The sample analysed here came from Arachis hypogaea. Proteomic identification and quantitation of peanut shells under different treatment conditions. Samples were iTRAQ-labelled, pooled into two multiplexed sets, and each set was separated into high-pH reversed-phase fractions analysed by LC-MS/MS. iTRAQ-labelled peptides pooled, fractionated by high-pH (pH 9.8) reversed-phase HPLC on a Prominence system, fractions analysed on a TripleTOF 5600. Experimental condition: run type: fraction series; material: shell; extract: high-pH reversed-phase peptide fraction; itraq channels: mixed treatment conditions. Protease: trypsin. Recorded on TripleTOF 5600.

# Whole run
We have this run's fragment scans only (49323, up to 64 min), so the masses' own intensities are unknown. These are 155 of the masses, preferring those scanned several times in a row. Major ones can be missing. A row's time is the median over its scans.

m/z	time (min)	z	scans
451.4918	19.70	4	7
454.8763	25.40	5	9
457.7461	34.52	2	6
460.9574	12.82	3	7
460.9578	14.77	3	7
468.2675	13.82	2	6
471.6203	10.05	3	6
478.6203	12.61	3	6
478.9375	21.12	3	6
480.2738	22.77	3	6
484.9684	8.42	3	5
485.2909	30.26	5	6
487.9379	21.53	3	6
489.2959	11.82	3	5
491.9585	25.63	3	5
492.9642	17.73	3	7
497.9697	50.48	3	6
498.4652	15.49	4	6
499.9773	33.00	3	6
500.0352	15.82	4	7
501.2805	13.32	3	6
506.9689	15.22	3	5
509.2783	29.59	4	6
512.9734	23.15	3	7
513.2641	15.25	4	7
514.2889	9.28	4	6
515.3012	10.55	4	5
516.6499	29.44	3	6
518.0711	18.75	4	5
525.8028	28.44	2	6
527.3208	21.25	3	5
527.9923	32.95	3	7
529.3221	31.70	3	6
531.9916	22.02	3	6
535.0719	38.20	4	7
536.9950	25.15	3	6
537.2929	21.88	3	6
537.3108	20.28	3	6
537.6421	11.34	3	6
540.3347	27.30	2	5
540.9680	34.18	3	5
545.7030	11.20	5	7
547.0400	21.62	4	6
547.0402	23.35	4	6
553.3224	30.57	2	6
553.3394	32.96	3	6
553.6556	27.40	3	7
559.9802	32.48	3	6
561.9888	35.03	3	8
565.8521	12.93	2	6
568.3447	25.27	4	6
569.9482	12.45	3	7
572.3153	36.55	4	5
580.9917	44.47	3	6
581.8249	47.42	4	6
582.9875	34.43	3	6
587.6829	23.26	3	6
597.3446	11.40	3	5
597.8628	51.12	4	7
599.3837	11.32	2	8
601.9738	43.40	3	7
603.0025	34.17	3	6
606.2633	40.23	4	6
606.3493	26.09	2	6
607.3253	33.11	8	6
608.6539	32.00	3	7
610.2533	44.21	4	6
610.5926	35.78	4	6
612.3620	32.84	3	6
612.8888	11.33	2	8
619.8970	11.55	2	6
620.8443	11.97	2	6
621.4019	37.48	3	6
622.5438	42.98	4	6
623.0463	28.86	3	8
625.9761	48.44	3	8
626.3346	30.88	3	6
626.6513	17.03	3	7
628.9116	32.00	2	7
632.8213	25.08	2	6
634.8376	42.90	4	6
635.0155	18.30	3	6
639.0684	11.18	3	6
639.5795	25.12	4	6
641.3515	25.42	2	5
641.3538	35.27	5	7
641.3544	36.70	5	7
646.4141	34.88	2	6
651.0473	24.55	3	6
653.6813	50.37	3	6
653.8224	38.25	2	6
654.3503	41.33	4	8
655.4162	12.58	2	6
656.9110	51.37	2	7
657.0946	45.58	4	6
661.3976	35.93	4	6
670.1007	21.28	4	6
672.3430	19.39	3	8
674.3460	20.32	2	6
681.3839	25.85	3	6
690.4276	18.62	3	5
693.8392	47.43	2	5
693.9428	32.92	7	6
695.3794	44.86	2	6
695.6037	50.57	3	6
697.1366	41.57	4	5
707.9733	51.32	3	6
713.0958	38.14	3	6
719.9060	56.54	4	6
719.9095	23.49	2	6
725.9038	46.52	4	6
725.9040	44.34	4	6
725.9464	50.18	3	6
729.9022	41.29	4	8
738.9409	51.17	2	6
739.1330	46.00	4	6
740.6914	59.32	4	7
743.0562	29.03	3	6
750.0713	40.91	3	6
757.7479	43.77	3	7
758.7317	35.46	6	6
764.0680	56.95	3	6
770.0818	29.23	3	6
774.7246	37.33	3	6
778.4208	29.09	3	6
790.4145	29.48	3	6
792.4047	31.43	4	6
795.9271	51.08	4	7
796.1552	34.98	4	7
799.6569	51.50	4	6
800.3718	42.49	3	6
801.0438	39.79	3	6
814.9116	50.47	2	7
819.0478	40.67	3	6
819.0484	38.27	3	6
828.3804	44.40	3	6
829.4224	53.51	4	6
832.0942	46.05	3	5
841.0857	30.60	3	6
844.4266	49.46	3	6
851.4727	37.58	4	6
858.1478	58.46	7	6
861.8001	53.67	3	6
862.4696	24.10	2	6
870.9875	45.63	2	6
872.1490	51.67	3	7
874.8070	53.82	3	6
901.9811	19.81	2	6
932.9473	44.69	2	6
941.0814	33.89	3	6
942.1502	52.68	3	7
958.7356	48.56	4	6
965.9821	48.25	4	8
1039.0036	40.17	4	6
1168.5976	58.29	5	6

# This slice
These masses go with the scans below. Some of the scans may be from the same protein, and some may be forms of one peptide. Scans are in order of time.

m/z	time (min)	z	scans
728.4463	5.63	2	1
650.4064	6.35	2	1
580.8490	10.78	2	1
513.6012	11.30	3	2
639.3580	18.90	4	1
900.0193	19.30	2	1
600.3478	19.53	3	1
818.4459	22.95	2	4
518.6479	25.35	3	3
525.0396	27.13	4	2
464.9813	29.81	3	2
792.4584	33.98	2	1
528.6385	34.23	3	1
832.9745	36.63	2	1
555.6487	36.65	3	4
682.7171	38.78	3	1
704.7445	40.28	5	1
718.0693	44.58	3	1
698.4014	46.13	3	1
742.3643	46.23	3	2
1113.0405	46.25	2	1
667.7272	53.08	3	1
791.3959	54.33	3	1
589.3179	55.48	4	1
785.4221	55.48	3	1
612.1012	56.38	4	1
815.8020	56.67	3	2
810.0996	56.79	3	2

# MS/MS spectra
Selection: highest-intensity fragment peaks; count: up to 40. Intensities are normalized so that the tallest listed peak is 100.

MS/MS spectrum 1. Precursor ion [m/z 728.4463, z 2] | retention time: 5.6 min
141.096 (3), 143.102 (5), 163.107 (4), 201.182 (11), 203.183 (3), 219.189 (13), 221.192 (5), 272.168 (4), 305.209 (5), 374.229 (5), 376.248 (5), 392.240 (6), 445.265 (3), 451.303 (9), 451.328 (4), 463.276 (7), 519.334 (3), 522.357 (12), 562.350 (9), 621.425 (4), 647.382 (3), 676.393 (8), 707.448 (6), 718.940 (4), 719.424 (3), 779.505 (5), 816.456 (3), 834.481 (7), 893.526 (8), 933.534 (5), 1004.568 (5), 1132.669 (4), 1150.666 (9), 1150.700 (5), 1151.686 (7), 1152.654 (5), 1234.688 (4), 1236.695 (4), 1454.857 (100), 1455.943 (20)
Annotation: y2 +AK[iTRAQ8plex] = 522.357; y3 +V = 621.425; y5 +SA = 779.505; y6 +N = 893.526; b1 +[iTRAQ8plex]-S = 392.240; b2 +A = 463.276; b3 +V = 562.350; b4 +N = 676.393; b7 +SAV = 933.534; b8 +A = 1004.568; b2-H2O = 445.265; b6-H2O = 816.456; precursor-H2O++ = 718.940; precursor-NH3++ = 719.424
Candidates, best first:
1. [iTRAQ8plex]-SAVNSAVAK[iTRAQ8plex] isolated at M+1	very strong
Source protein: Cationic peroxidase 1 (PNC1, P22195)

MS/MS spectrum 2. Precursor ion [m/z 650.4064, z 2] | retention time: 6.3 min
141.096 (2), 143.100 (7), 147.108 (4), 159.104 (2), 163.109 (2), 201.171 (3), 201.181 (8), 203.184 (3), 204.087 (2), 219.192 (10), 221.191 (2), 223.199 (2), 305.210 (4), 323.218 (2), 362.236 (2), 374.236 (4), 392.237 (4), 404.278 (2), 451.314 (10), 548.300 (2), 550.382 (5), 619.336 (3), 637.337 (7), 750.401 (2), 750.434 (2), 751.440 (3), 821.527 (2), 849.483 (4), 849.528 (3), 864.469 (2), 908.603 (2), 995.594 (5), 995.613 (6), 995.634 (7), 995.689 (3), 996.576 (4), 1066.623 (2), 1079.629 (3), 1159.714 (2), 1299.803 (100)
Annotation: y1 +K[iTRAQ8plex] = 451.314; y2 +V = 550.382; y5 +SAL = 821.527; b1 +[iTRAQ8plex]-S = 392.237; b4 +SSA = 637.337; b5 +L = 750.434; b6 +V = 849.483; b3-H2O = 548.300; b4-H2O = 619.336; cleaved tag = 305.210
Candidates, best first:
1. [iTRAQ8plex]-SSSALVK[iTRAQ8plex]	weak
2. [iTRAQ8plex]-SSSAIVK[iTRAQ8plex]	weak
I/L variants: identical fragment masses.
Source protein: Enoyl reductase (ER) domain-containing protein (Ahy_B03g067562, A0A445A7D5)

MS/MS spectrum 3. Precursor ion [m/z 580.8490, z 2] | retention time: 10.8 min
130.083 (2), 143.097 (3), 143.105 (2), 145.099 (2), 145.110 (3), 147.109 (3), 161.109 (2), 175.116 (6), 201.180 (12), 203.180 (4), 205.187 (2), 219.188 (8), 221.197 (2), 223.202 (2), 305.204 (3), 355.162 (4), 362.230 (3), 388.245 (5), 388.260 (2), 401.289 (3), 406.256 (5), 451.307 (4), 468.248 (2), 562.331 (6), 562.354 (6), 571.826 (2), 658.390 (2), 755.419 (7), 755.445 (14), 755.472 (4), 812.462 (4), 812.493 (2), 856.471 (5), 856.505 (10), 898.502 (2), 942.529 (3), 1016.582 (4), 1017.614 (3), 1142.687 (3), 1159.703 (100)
Annotation: y1 +R = 175.116; y3 +IL = 401.289; y5 +QE = 658.390; y6 +P = 755.445; b1 +[iTRAQ8plex]-T = 406.256; b5-NH3 = 856.471
Candidates, best first:
1. [iTRAQ8plex]-TPQEILR	strong
Source protein: Desiccation-related protein PCC13-62 (Ahy_B01g055454, A0A445AWA2)

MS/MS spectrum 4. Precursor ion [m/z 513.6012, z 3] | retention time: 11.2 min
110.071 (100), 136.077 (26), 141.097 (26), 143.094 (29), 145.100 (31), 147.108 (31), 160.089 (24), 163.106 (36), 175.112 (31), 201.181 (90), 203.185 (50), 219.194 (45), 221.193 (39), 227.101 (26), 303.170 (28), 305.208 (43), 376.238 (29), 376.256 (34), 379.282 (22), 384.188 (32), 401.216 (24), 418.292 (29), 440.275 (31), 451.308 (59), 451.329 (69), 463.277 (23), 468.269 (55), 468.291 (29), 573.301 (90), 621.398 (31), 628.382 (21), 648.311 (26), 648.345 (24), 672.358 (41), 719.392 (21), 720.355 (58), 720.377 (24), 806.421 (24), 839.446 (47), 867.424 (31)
Annotation: y3 +PER = 401.216; y5 +TA = 573.301; y6 +V = 672.358; b1 +[iTRAQ8plex]-Y = 468.269; b2++ +H = 303.170; b3 +D = 720.355; b4 +F = 867.424; y3-NH3 = 384.188; a1 = 440.275; imm H = 110.071; imm Y = 136.077; cleaved tag = 305.208
Candidates, best first:
1. [iTRAQ8plex]-YHDFVTAPER	very strong
Source protein: Uncharacterized protein (Ahy_A09g046565, A0A445BQ62)

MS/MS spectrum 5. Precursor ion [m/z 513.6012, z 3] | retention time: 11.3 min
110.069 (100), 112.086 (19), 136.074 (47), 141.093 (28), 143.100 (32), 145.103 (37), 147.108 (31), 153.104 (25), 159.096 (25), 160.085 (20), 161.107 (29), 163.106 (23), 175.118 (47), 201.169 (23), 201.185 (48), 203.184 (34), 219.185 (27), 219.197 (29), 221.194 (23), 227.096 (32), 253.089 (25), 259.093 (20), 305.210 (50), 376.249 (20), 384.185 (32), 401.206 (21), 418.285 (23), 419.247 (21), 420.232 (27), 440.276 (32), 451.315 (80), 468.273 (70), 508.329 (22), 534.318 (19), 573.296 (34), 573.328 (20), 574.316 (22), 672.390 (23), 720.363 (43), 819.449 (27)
Same precursor as scan 4 and at about the same time. Shared peaks include scan 4's b1, b3, y3 and y5.
Annotation: y1 +R = 175.118; y3 +PE = 401.206; y5 +TA = 573.296; y7 +FV = 819.449; b1 +[iTRAQ8plex]-Y = 468.273; b3 +HD = 720.363; y3-NH3 = 384.185; a1 = 440.276; imm H = 110.069; imm R-NH3 = 112.086; imm Y = 136.074; cleaved tag = 305.210
Candidates, best first:
1. [iTRAQ8plex]-YHDFVTAPER	very strong
Source protein: Uncharacterized protein (Ahy_A09g046565, A0A445BQ62)

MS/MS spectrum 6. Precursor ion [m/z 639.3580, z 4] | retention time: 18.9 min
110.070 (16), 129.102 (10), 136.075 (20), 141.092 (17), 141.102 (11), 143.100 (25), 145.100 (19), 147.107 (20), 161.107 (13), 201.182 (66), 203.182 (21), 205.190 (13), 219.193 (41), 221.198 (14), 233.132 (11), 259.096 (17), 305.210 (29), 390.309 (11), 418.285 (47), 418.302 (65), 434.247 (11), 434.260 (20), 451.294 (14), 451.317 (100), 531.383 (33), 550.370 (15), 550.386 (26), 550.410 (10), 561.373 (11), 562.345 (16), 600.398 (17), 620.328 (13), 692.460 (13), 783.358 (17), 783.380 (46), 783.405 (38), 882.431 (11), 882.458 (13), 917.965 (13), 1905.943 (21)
Annotation: y1 +K[iTRAQ8plex] = 451.317; y2 +V = 550.386; b1 +[iTRAQ8plex]-I = 418.302; b2 +L = 531.383; b14++ = 917.965; b15 +A = 1905.943; b3-H2O = 600.398; a1 = 390.309; imm Y = 136.075; cleaved tag = 305.210
Candidates, best first:
1. [iTRAQ8plex]-ILSEGQGYERPNEGAVVK[iTRAQ8plex]	strong
Source protein: peptidylprolyl isomerase (Ahy_A04g019835, A0A445DGU8)

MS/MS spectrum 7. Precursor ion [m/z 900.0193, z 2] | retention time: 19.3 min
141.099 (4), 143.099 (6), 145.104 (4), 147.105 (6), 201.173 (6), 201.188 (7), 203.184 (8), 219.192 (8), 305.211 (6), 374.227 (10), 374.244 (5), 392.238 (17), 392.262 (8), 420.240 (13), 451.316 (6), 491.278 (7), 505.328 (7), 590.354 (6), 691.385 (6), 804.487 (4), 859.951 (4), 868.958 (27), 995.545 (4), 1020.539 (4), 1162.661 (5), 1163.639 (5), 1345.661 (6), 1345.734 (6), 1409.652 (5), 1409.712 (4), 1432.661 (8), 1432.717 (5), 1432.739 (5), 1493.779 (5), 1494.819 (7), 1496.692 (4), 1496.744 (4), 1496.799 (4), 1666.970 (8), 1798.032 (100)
Annotation: y1 +K[iTRAQ8plex] = 451.316; b1 +[iTRAQ8plex]-D = 420.240; b2 +A = 491.278; b3 +V = 590.354; b4 +T = 691.385; b5 +I = 804.487; b7 +ES = 1020.539; a1 = 392.238; cleaved tag = 305.211
Candidates, best first:
1. [iTRAQ8plex]-DAVTIESLQSK[iTRAQ8plex]	very strong
Source protein: 60S ribosomal protein L27 (Ahy_B09g095113, A0A444XD14)

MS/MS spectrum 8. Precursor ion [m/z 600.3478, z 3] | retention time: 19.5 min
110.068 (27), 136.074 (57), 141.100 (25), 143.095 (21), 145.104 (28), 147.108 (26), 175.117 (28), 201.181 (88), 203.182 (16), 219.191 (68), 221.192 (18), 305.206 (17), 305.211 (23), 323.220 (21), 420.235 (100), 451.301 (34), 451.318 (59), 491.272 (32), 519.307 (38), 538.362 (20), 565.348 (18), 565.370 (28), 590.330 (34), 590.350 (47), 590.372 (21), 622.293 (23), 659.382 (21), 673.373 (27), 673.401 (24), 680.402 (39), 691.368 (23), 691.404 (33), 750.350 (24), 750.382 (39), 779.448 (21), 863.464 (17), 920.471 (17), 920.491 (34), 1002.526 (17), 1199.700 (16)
The same neutral mass as scan 7, in a different charge state and at about the same time. Recurring here: scan 7's b1, b2, b3 and y1.
Annotation: y1 +K[iTRAQ8plex] = 451.318; b1 +[iTRAQ8plex]-D = 420.235; b2 +A = 491.272; b3 +V = 590.350; b4 +T = 691.404; b4-H2O = 673.373; b7-H2O = 1002.526; cleaved tag = 305.211
Candidates, best first:
1. [iTRAQ8plex]-DAVTIESLQSK[iTRAQ8plex]	very strong
Source protein: 60S ribosomal protein L27 (Ahy_B09g095113, A0A444XD14)

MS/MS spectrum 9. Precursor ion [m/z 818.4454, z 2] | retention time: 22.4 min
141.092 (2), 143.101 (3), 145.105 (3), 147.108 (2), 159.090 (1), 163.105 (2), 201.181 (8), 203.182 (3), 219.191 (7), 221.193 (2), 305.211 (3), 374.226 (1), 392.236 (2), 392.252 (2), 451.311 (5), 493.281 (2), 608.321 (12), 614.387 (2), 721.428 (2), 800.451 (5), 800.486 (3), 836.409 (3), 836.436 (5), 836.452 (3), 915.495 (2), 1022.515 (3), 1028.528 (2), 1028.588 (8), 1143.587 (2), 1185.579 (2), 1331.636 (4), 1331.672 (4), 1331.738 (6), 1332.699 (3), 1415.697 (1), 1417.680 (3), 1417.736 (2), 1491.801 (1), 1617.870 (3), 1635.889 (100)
Annotation: y1 +K[iTRAQ8plex] = 451.311; y3 +WY = 800.451; b5 = 836.452; b6 +W = 1022.515; b7 +Y = 1185.579; a1 = 392.236; precursor = 1635.889; imm W = 159.090; cleaved tag = 305.211
Candidates, best first:
1. [iTRAQ8plex]-DIATMWYK[iTRAQ8plex]	strong
Source protein: PB1-like domain-containing protein (Ahy_B06g084089, A0A444YQY0)

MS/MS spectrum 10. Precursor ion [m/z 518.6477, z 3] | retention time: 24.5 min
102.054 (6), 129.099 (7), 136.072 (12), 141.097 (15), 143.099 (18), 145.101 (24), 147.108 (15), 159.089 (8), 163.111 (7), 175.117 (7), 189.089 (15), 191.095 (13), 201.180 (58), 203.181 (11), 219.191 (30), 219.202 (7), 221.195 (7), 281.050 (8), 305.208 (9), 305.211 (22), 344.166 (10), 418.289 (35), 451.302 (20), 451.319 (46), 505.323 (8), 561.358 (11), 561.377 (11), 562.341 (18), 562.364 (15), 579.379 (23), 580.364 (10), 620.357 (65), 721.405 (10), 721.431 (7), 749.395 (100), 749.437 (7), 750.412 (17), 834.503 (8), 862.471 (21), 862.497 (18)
Annotation: y1 +K[iTRAQ8plex] = 451.319; y2 +Q = 579.379; b1 +[iTRAQ8plex]-L = 418.289; b2 +S = 505.323; b3 +D = 620.357; b4 +E = 749.395; b5 +L = 862.471; y2-NH3 = 562.341; a4 = 721.405; imm E = 102.054; cleaved tag = 305.211
Candidates, best first:
1. [iTRAQ8plex]-LSDELLQK[iTRAQ8plex]	very strong
Source protein: Beta-amylase (Ahy_B03g067031, A0A445A5U4)

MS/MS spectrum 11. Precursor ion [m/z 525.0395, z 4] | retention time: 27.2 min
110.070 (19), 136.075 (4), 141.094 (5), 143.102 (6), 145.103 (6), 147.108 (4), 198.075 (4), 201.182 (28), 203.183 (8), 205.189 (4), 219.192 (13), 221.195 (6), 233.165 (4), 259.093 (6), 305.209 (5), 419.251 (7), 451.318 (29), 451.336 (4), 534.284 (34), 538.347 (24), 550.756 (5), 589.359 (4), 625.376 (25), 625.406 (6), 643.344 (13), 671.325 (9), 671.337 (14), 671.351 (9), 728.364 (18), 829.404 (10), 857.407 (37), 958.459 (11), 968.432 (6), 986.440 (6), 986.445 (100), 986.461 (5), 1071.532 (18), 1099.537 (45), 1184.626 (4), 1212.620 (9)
Annotation: y1 +K[iTRAQ8plex] = 451.318; y2 +S = 538.347; y3 +S = 625.376; b1 +[iTRAQ8plex]-N = 419.251; b2 +D = 534.284; b3 +H = 671.337; b4 +G = 728.364; b5 +E = 857.407; b6 +E = 986.445; b7 +L = 1099.537; b8 +L = 1212.620; b6-H2O = 968.432; a3 = 643.344; a6 = 958.459; a7 = 1071.532; a8 = 1184.626; internal EE = 259.093; imm H = 110.070
Candidates, best first:
1. [iTRAQ8plex]-NDHGEELLFLSSK[iTRAQ8plex]	very strong
Source protein: glucose-6-phosphate 1-epimerase (Ahy_A04g020443, A0A445DHQ6)

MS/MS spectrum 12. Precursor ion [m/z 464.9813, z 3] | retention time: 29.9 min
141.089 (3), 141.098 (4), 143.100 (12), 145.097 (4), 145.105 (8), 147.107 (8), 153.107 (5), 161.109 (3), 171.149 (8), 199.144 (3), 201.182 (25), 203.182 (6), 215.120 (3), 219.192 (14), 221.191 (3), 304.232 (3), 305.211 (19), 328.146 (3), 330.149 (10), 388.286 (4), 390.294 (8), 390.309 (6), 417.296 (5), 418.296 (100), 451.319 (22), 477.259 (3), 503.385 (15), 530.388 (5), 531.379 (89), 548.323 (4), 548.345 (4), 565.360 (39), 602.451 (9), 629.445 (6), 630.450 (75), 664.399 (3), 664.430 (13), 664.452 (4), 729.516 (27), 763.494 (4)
Annotation: y1 +K[iTRAQ8plex] = 451.319; y2 +N = 565.360; y3 +V = 664.430; y4 +V = 763.494; b1 +[iTRAQ8plex]-L = 418.296; b2 +L = 531.379; b3 +V = 630.450; b4 +V = 729.516; a2 = 503.385; a3 = 602.451; internal VV-CO = 171.149; internal VV = 199.144; cleaved tag = 305.211
Candidates, best first:
1. [iTRAQ8plex]-LLVVVNK[iTRAQ8plex]	very strong
Source protein: Tr-type G domain-containing protein (Ahy_A03g010752, A0A445DNE3)

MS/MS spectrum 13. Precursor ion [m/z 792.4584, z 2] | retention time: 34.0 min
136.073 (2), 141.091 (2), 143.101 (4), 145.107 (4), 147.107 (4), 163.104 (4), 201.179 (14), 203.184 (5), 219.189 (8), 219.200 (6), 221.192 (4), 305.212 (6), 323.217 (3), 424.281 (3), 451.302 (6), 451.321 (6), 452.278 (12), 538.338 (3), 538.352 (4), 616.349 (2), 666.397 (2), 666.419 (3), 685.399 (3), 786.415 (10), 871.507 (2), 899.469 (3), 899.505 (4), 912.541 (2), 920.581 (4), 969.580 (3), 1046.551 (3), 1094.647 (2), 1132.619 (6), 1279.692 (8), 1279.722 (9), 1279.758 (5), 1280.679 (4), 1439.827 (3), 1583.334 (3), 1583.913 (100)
Annotation: y1 +K[iTRAQ8plex] = 451.321; y2 +S = 538.352; y5 +NIF = 912.541; y6 +G = 969.580; y7 +Y = 1132.619; b1 +[iTRAQ8plex]-F = 452.278; b4 +YGN = 786.415; b5 +I = 899.505; b6 +F = 1046.551; a1 = 424.281; precursor = 1583.913; imm Y = 136.073; cleaved tag = 305.212
Candidates, best first:
1. [iTRAQ8plex]-FYGNIFSK[iTRAQ8plex]	very strong
Source protein: peptidylprolyl isomerase (Ahy_A04g019835, A0A445DGU8)

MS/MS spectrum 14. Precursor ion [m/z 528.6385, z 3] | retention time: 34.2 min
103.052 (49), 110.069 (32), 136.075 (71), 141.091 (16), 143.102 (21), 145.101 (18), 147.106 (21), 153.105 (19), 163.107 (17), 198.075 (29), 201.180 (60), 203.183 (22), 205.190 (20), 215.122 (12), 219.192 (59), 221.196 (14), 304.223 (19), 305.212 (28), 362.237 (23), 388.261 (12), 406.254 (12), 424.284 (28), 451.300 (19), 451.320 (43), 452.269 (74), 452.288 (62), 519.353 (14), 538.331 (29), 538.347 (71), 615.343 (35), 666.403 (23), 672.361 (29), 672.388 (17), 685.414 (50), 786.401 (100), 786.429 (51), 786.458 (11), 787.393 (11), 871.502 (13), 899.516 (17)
Same neutral mass as scan 13, at another charge and at about the same time. The peaks in common include that scan's b1, b4, y1 and y2.
Annotation: y1 +K[iTRAQ8plex] = 451.320; y2 +S = 538.347; y3 +F = 685.414; b1 +[iTRAQ8plex]-F = 452.288; b2 +Y = 615.343; b3 +G = 672.361; b4 +N = 786.401; a1 = 424.284; imm Y = 136.075; cleaved tag = 305.212
Candidates, best first:
1. [iTRAQ8plex]-FYGNIFSK[iTRAQ8plex]	very strong
Source protein: peptidylprolyl isomerase (Ahy_A04g019835, A0A445DGU8)

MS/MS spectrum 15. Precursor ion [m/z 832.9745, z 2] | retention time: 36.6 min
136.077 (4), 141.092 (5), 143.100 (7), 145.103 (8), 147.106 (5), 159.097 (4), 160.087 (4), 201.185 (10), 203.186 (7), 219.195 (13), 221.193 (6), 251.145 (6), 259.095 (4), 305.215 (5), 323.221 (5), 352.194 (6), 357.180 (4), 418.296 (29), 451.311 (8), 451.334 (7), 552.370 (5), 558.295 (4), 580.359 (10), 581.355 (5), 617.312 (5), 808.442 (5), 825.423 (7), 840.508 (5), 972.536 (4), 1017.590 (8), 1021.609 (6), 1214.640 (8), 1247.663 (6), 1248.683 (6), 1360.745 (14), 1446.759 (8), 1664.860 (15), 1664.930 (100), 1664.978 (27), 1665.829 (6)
Annotation: y1 +K[iTRAQ8plex] = 451.311; y2 +E = 580.359; y4 +FL = 840.508; y7 +YDE = 1247.663; b1 +[iTRAQ8plex]-I = 418.296; b2 +Y = 581.355; b4 +DE = 825.423; b7 +FLE = 1214.640; precursor = 1664.930; imm Y = 136.077
Candidates, best first:
1. [iTRAQ8plex]-IYDEFLEK[iTRAQ8plex]	very strong
Source protein: aldehyde dehydrogenase (NAD(+)) (Ahy_B01g054897, A0A445AUI1)

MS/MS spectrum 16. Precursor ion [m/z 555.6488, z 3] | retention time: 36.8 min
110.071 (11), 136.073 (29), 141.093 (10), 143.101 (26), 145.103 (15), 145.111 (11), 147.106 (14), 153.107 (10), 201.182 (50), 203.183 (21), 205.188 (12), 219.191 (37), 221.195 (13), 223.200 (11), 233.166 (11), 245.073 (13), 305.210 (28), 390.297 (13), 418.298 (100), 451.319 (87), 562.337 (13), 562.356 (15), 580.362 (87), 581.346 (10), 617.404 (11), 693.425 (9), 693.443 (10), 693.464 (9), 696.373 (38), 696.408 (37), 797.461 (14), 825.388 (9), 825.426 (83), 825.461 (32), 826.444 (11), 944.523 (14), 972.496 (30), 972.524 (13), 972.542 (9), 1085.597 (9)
Same neutral mass as scan 15, at another charge and at about the same time. Shared peaks include that scan's b1, b4, y1 and y2.
Annotation: y1 +K[iTRAQ8plex] = 451.319; y2 +E = 580.362; y3 +L = 693.443; b1 +[iTRAQ8plex]-I = 418.298; b3 +YD = 696.373; b4 +E = 825.426; b5 +F = 972.496; b6 +L = 1085.597; y2-H2O = 562.356; a1 = 390.297; imm Y = 136.073; cleaved tag = 305.210
Candidates, best first:
1. [iTRAQ8plex]-IYDEFLEK[iTRAQ8plex]	very strong
Source protein: aldehyde dehydrogenase (NAD(+)) (Ahy_B01g054897, A0A445AUI1)

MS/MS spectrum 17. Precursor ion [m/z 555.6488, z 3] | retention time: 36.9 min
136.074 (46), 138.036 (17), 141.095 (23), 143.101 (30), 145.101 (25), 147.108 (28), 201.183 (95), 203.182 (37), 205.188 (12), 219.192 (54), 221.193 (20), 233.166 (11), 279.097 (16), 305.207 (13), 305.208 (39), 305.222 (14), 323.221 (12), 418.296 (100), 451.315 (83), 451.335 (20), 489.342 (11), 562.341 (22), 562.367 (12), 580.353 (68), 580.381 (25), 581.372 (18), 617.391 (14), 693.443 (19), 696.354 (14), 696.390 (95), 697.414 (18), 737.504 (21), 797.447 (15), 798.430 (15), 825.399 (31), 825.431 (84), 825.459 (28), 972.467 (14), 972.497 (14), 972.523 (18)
The same precursor as scan 16 and at about the same time. Recurring here: that scan's b1, b4, b5, y1, y2 and y3.
Annotation: y1 +K[iTRAQ8plex] = 451.315; y2 +E = 580.353; y3 +L = 693.443; b1 +[iTRAQ8plex]-I = 418.296; b2 +Y = 581.372; b3 +D = 696.390; b4 +E = 825.431; b5 +F = 972.497; y2-H2O = 562.341; internal YD = 279.097; imm Y = 136.074
Candidates, best first:
1. [iTRAQ8plex]-IYDEFLEK[iTRAQ8plex]	very strong
Source protein: aldehyde dehydrogenase (NAD(+)) (Ahy_B01g054897, A0A445AUI1)

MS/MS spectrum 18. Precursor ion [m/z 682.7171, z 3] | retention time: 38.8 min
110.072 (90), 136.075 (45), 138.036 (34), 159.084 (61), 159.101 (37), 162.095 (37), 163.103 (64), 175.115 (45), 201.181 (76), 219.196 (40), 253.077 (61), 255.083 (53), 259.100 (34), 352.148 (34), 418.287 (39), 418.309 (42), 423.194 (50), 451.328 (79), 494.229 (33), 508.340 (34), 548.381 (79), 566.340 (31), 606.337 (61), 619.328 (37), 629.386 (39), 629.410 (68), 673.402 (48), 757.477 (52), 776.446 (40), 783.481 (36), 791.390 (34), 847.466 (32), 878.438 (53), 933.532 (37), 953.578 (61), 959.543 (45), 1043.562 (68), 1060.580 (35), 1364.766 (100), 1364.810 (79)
Annotation: y6 = 673.402; y9 +PSW = 1043.562; b3 +[iTRAQ8plex]-DSV = 606.337; b5 +VA = 776.446
Candidates, best first:
1. [iTRAQ8plex]-DSVVALGGPSWTVQLGR	strong
Source protein: a variant or close relative of Cationic peroxidase 1 (PNC1, P22195)

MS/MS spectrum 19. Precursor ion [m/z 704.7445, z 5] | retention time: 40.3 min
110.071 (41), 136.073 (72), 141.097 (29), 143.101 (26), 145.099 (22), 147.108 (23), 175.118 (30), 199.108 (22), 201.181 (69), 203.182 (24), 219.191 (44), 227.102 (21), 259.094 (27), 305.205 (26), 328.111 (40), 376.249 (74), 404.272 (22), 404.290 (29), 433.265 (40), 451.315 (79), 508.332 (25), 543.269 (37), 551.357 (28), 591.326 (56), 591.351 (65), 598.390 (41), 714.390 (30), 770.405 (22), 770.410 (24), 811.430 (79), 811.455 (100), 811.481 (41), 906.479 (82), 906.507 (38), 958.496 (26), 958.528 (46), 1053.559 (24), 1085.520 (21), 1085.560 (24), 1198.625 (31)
Annotation: y1 +K[iTRAQ8plex] = 451.315; y2 +F = 598.390; b1 +[iTRAQ8plex]-A = 376.249; b2 +G = 433.265; b5 +HAE = 770.410; b7 +WE = 1085.520; b7++ = 543.269; b8 +L = 1198.625; y5-NH3 = 958.528; internal PDD = 328.111; imm H = 110.071; imm Y = 136.073
Candidates, best first:
1. [iTRAQ8plex]-AGHAEWELPDDAGSYNDVPESTEFFK[iTRAQ8plex]	strong
Source protein: Beta-amylase (Ahy_B03g067031, A0A445A5U4)

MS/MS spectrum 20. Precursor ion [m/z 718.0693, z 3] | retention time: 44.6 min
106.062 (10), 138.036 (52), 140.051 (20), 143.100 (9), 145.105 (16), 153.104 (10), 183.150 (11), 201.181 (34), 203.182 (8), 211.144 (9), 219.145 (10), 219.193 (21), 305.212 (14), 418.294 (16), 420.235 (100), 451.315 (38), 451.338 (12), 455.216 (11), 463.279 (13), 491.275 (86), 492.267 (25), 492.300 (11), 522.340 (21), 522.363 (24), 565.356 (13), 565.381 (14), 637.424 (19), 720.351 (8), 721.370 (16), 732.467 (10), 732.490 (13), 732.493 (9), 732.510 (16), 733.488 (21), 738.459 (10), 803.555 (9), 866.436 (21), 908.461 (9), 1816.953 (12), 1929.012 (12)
Annotation: y1 +K[iTRAQ8plex] = 451.315; y3 +SV = 637.424; y4 +T = 738.459; b1 +[iTRAQ8plex]-L = 418.294; b2 +F = 565.356; cleaved tag = 305.212
Candidates, best first:
1. [iTRAQ8plex]-LFIMGTQDGFTSVK[iTRAQ8plex]	strong
Source protein: Xaa-Pro dipeptidyl-peptidase-like domain-containing protein (Ahy_B09g099455, A0A444XTX1)

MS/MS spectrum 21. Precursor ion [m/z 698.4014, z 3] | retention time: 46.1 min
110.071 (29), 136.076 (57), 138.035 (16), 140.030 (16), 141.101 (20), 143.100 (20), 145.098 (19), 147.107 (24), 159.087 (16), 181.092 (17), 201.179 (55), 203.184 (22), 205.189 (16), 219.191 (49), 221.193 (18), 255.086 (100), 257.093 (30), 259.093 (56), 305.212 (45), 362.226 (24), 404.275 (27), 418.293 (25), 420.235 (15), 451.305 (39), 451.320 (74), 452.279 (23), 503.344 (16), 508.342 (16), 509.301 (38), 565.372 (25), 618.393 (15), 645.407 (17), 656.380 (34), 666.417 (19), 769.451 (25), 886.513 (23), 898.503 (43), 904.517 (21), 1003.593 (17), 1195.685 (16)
Annotation: y1 +K[iTRAQ8plex] = 451.320; b2 +[iTRAQ8plex]-GF = 509.301; b3 +F = 656.380; b4 +I = 769.451; b5 +E = 898.503; b8 +PTV = 1195.685; cleaved tag = 305.212
Candidates, best first:
1. [iTRAQ8plex]-GFFIEPTVFSNVK[iTRAQ8plex]	very strong
Source protein: aldehyde dehydrogenase (NAD(+)) (Ahy_B01g054897, A0A445AUI1)

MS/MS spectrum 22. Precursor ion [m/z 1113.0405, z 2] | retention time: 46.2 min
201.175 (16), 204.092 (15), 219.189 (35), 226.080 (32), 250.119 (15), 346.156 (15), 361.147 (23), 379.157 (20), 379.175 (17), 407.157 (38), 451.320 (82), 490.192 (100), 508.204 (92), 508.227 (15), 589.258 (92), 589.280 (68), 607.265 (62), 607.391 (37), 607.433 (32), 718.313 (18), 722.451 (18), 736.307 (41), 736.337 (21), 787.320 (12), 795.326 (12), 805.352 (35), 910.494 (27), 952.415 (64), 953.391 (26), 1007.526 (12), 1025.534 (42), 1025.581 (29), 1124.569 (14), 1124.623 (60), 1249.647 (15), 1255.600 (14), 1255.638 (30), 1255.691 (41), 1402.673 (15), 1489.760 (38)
Annotation: y1 +K[iTRAQ8plex] = 451.320; y7 = 1025.534; y8 +V = 1124.623; y9 +M = 1255.638; y11 +SF = 1489.760; b3 +[Acetyl]-SNY = 407.157; b4 +T = 508.204; b5 +V = 607.265; b6 +E = 736.307; y7-H2O = 1007.526; b2-H2O = 226.080; b4-H2O = 490.192; b5-H2O = 589.258; b6-H2O = 718.313; b7-H2O = 805.352; b8-H2O = 952.415; b8-NH3 = 953.391; a3 = 379.157
Candidates, best first:
1. [Acetyl]-SNYTVESFMVDSTDGVK[iTRAQ8plex]	very strong
Source protein: Xaa-Pro dipeptidyl-peptidase-like domain-containing protein (Ahy_B09g099455, A0A444XTX1)

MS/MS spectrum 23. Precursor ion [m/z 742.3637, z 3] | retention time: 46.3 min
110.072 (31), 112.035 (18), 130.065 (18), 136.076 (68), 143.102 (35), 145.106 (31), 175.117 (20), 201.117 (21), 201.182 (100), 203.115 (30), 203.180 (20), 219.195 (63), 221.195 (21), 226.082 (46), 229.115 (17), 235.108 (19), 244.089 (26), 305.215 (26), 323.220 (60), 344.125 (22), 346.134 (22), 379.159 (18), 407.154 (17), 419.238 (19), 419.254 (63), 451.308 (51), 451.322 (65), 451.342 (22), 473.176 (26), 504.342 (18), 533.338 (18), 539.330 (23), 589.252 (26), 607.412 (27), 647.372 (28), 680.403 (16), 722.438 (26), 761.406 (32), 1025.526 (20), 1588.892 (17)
The same neutral mass as scan 22, in a different charge state and at about the same time. Recurring here: that scan's b3, y1 and y7.
Annotation: y1 +K[iTRAQ8plex] = 451.322; y3 +GV = 607.412; y4 +D = 722.438; y7 +DST = 1025.526; b2 +[Acetyl]-SN = 244.089; b3 +Y = 407.154; b2-H2O = 226.082; b5-H2O = 589.252; a3 = 379.159; imm Y = 136.076
Candidates, best first:
1. [Acetyl]-SNYTVESFMVDSTDGVK[iTRAQ8plex]	strong
Source protein: Xaa-Pro dipeptidyl-peptidase-like domain-containing protein (Ahy_B09g099455, A0A444XTX1)

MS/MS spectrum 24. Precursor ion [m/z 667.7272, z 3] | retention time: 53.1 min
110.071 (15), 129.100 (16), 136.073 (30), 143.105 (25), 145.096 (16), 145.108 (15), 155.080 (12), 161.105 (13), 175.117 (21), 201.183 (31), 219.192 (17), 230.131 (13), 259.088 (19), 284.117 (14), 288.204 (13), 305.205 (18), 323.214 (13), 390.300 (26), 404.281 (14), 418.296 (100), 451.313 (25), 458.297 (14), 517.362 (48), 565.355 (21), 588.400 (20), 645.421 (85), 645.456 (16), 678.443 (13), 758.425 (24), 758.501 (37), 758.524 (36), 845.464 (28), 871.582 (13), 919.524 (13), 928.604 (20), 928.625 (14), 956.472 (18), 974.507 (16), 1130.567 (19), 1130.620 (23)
Annotation: y1 +R = 175.117; y2 +I = 288.204; y7 = 758.425; y8 +S = 845.464; y9 +E = 974.507; y11 +GV = 1130.567; b1 +[iTRAQ8plex]-L = 418.296; b2 +V = 517.362; b3 +A = 588.400; b4 +G = 645.421; b5 +L = 758.501; b6 +L = 871.582; b7 +G = 928.604; y9-H2O = 956.472; a1 = 390.300
Candidates, best first:
1. [iTRAQ8plex]-LVAGLLGVESGQDAVIR	very strong
Source protein: Desiccation-related protein PCC13-62 (Ahy_B01g055454, A0A445AWA2)

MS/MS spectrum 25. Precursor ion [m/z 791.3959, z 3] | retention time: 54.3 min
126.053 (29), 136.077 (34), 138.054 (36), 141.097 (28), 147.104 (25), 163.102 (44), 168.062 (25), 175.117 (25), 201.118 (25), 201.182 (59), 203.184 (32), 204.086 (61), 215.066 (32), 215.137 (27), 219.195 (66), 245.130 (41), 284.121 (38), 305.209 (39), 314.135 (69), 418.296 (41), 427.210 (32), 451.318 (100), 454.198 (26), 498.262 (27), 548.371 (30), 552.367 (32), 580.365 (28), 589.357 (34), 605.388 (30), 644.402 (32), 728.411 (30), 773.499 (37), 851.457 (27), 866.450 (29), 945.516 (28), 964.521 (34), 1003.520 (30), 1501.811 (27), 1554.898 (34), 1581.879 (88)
Annotation: none
Candidates, best first: no peptide assigned

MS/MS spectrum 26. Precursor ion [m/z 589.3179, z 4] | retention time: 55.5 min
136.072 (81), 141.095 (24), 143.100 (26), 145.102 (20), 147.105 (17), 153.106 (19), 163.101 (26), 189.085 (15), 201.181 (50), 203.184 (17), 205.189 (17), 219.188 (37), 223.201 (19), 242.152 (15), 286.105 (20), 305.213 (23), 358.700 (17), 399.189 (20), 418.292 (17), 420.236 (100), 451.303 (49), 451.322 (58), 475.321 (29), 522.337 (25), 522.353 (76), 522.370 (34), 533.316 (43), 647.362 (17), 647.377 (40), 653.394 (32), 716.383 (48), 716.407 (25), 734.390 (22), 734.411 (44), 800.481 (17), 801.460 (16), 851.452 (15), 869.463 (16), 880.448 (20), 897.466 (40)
Annotation: y1 +K[iTRAQ8plex] = 451.322; y2 +A = 522.353; y3 +M = 653.394; b1 +[iTRAQ8plex]-D = 420.236; b2 +L = 533.316; b3 +N = 647.362; b4 +S = 734.390; b5 +Y = 897.466; b4-H2O = 716.383; b5-NH3 = 880.448; a5 = 869.463; cleaved tag = 305.213
Candidates, best first:
1. [iTRAQ8plex]-DLNSYIDSTLQFMAK[iTRAQ8plex]	very strong
Source protein: Lachrymatory-factor synthase (Ahy_B10g104784, A0A444X6F8)

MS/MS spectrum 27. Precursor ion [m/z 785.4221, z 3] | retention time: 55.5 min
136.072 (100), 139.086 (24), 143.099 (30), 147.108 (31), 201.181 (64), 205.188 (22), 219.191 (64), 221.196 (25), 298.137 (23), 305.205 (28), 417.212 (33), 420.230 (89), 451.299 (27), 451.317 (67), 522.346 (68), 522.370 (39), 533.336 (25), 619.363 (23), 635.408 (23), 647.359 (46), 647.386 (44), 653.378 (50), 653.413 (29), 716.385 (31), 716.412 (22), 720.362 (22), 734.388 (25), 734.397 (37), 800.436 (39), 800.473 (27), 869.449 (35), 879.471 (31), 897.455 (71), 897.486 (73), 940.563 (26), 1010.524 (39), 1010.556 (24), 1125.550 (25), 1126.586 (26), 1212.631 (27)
The same neutral mass as scan 26, at another charge and at about the same time. Recurring here: scan 26's b3, b4, b5, y1 and y2.
Annotation: y1 +K[iTRAQ8plex] = 451.317; y2 +A = 522.346; y4 +FM = 800.473; b3 +[iTRAQ8plex]-DLN = 647.359; b4 +S = 734.397; b5 +Y = 897.455; b6 +I = 1010.556; b4-H2O = 716.385; a3 = 619.363
Candidates, best first:
1. [iTRAQ8plex]-DLNSYIDSTLQFMAK[iTRAQ8plex]	very strong
Source protein: Lachrymatory-factor synthase (Ahy_B10g104784, A0A444X6F8)

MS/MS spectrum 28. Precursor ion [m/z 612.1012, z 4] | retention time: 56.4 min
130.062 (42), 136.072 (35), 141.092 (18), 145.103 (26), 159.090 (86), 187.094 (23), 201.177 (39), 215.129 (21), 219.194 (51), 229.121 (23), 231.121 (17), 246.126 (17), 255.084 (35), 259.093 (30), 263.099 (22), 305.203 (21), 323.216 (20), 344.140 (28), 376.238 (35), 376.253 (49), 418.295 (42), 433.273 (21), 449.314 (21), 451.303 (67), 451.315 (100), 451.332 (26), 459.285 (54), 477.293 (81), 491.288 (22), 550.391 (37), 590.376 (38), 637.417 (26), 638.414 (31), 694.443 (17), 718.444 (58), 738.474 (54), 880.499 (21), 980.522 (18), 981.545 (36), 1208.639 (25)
Annotation: y1 +K[iTRAQ8plex] = 451.315; y2 +V = 550.391; y3 +S = 637.417; y4 +T = 738.474; b1 +[iTRAQ8plex]-A = 376.253; b2 +T = 477.293; b3 +L = 590.376; b4 +Q = 718.444; b6 +FD = 980.522; b8 +VE = 1208.639; b2-H2O = 459.285; internal FD = 263.099; imm W = 159.090
Candidates, best first:
1. [iTRAQ8plex]-ATLQFDVELLSWTSVK[iTRAQ8plex]	very strong
Source protein: peptidylprolyl isomerase (Ahy_A04g019835, A0A445DGU8)

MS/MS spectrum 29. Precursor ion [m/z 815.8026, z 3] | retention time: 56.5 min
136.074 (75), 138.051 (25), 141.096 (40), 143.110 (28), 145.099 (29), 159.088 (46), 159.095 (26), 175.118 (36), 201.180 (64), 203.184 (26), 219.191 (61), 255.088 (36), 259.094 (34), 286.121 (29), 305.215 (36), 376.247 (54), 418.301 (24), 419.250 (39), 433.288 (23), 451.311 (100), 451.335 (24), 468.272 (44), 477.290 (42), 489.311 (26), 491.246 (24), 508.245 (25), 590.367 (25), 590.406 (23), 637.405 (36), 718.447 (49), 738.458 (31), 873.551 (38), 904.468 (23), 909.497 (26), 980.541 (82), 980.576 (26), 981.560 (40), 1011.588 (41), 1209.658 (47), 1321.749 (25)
The same neutral mass as scan 28, at another charge and at about the same time. The peaks in common include that scan's b1, b2, b4, b6, y1 and y4.
Annotation: y1 +K[iTRAQ8plex] = 451.311; y4 +TSV = 738.458; y6 +SW = 1011.588; b1 +[iTRAQ8plex]-A = 376.247; b2 +T = 477.290; b4 +LQ = 718.447; b6 +FD = 980.541; b9 +VEL = 1321.749; cleaved tag = 305.215
Candidates, best first:
1. [iTRAQ8plex]-ATLQFDVELLSWTSVK[iTRAQ8plex]	very strong
Source protein: peptidylprolyl isomerase (Ahy_A04g019835, A0A445DGU8)

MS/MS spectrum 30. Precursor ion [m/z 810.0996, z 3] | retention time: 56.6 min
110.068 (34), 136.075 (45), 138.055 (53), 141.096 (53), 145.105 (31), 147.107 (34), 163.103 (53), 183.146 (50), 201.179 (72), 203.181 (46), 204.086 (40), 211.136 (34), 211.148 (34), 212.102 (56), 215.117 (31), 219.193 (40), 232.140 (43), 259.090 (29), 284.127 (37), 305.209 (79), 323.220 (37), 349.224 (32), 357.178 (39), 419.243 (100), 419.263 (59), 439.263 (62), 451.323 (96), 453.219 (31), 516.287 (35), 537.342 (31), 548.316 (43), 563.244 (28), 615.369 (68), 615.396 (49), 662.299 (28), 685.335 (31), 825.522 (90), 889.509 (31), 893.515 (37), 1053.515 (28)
Annotation: none
Candidates, best first: no confident match

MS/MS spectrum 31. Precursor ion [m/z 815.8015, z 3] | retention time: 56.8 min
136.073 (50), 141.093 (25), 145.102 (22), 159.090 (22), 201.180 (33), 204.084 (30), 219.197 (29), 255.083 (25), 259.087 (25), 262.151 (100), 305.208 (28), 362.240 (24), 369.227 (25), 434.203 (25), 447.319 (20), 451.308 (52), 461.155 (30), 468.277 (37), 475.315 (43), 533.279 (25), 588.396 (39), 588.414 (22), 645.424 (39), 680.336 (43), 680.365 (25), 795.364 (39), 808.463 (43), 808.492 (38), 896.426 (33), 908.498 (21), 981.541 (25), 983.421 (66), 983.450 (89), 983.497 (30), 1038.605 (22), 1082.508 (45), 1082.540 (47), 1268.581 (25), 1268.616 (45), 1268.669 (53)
Annotation: imm W = 159.090
Candidates, best first:
1. [iTRAQ8plex]-ATLQFDVELLSWTSVK[iTRAQ8plex]	weak
2. [iTRAQ8plex]-WHALGIK[iTRAQ8plex]VYIYSSGSR	very weak
The evidence is split between these peptides.
Source protein: peptidylprolyl isomerase (Ahy_A04g019835, A0A445DGU8), if the peptide is right

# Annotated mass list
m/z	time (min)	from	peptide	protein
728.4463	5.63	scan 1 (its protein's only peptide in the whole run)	[iTRAQ8plex]-SAVNSAVAK[iTRAQ8plex] isolated at M+1	PNC1 (rests on one peptide)
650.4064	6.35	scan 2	[iTRAQ8plex]-SSSALVK[iTRAQ8plex] (I or L uncertain)	Enoyl reductase (ER) domain-containing protein (A0A445A7D5)
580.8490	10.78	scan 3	[iTRAQ8plex]-TPQEILR	Desiccation-related protein PCC13-62 (A0A445AWA2)
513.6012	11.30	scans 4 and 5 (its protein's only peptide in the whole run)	[iTRAQ8plex]-YHDFVTAPER	Uncharacterized protein (A0A445BQ62) (rests on one peptide)
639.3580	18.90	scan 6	[iTRAQ8plex]-ILSEGQGYERPNEGAVVK[iTRAQ8plex]	peptidylprolyl isomerase (A0A445DGU8)
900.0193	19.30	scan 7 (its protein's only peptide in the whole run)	[iTRAQ8plex]-DAVTIESLQSK[iTRAQ8plex]	60S ribosomal protein L27 (A0A444XD14) (rests on one peptide)
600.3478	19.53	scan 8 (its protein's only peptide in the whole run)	[iTRAQ8plex]-DAVTIESLQSK[iTRAQ8plex]	60S ribosomal protein L27 (A0A444XD14) (rests on one peptide)
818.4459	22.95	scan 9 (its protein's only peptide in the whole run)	[iTRAQ8plex]-DIATMWYK[iTRAQ8plex]	PB1-like domain-containing protein (A0A444YQY0) (rests on one peptide)
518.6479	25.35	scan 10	[iTRAQ8plex]-LSDELLQK[iTRAQ8plex]	Beta-amylase (A0A445A5U4)
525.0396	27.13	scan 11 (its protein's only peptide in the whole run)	[iTRAQ8plex]-NDHGEELLFLSSK[iTRAQ8plex]	glucose-6-phosphate 1-epimerase (A0A445DHQ6) (rests on one peptide)
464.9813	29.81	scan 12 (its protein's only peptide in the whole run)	[iTRAQ8plex]-LLVVVNK[iTRAQ8plex]	Tr-type G domain-containing protein (A0A445DNE3) (rests on one peptide)
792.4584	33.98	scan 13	[iTRAQ8plex]-FYGNIFSK[iTRAQ8plex]	peptidylprolyl isomerase (A0A445DGU8)
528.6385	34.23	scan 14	[iTRAQ8plex]-FYGNIFSK[iTRAQ8plex]	peptidylprolyl isomerase (A0A445DGU8)
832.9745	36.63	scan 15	[iTRAQ8plex]-IYDEFLEK[iTRAQ8plex]	aldehyde dehydrogenase (NAD(+)) (A0A445AUI1)
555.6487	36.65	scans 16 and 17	[iTRAQ8plex]-IYDEFLEK[iTRAQ8plex]	aldehyde dehydrogenase (NAD(+)) (A0A445AUI1)
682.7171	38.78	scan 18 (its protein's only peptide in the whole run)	[iTRAQ8plex]-DSVVALGGPSWTVQLGR	a variant or close relative of PNC1 (rests on one peptide)
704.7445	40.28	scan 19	[iTRAQ8plex]-AGHAEWELPDDAGSYNDVPESTEFFK[iTRAQ8plex]	Beta-amylase (A0A445A5U4)
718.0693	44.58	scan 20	[iTRAQ8plex]-LFIMGTQDGFTSVK[iTRAQ8plex]	Xaa-Pro dipeptidyl-peptidase-like domain-containing protein (A0A444XTX1)
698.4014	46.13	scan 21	[iTRAQ8plex]-GFFIEPTVFSNVK[iTRAQ8plex]	aldehyde dehydrogenase (NAD(+)) (A0A445AUI1)
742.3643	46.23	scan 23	[Acetyl]-SNYTVESFMVDSTDGVK[iTRAQ8plex]	Xaa-Pro dipeptidyl-peptidase-like domain-containing protein (A0A444XTX1)
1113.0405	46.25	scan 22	[Acetyl]-SNYTVESFMVDSTDGVK[iTRAQ8plex]	Xaa-Pro dipeptidyl-peptidase-like domain-containing protein (A0A444XTX1)
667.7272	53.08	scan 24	[iTRAQ8plex]-LVAGLLGVESGQDAVIR	Desiccation-related protein PCC13-62 (A0A445AWA2)
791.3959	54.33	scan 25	unlabelled	-
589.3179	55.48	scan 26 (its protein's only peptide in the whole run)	[iTRAQ8plex]-DLNSYIDSTLQFMAK[iTRAQ8plex]	Lachrymatory-factor synthase (A0A444X6F8) (rests on one peptide)
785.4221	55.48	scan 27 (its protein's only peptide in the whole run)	[iTRAQ8plex]-DLNSYIDSTLQFMAK[iTRAQ8plex]	Lachrymatory-factor synthase (A0A444X6F8) (rests on one peptide)
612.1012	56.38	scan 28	[iTRAQ8plex]-ATLQFDVELLSWTSVK[iTRAQ8plex]	peptidylprolyl isomerase (A0A445DGU8)
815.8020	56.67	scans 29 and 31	[iTRAQ8plex]-ATLQFDVELLSWTSVK[iTRAQ8plex]	peptidylprolyl isomerase (A0A445DGU8)
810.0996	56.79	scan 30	unlabelled	-

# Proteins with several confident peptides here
- Scans 1 and 18: 2 peptides of Cationic peroxidase 1 (PNC1, P22195) or of its close relatives.
- Scans 3 and 24: 2 peptides of Desiccation-related protein PCC13-62 (Ahy_B01g055454, A0A445AWA2). These scans cover residues 179-195 and 266-272 of its 304 residues.
- Scans 6, 13, 14, 28 and 29: 3 peptides of peptidylprolyl isomerase (Ahy_A04g019835, A0A445DGU8). These scans cover residues 132-147, 276-293 and 537-544 of its 550 residues. Scan 31 may belong here too.
- Scans 10 and 19: 2 peptides of Beta-amylase (Ahy_B03g067031, A0A445A5U4). These scans cover residues 283-308 and 480-487 of its 554 residues.
- Scans 15, 16, 17 and 21: 2 peptides of aldehyde dehydrogenase (NAD(+)) (Ahy_B01g054897, A0A445AUI1). These scans cover residues 353-360 and 417-429 of its 540 residues.
- Scans 20, 22 and 23: 2 peptides of Xaa-Pro dipeptidyl-peptidase-like domain-containing protein (Ahy_B09g099455, A0A444XTX1). These scans cover residues 2-18 and 164-177 of its 223 residues.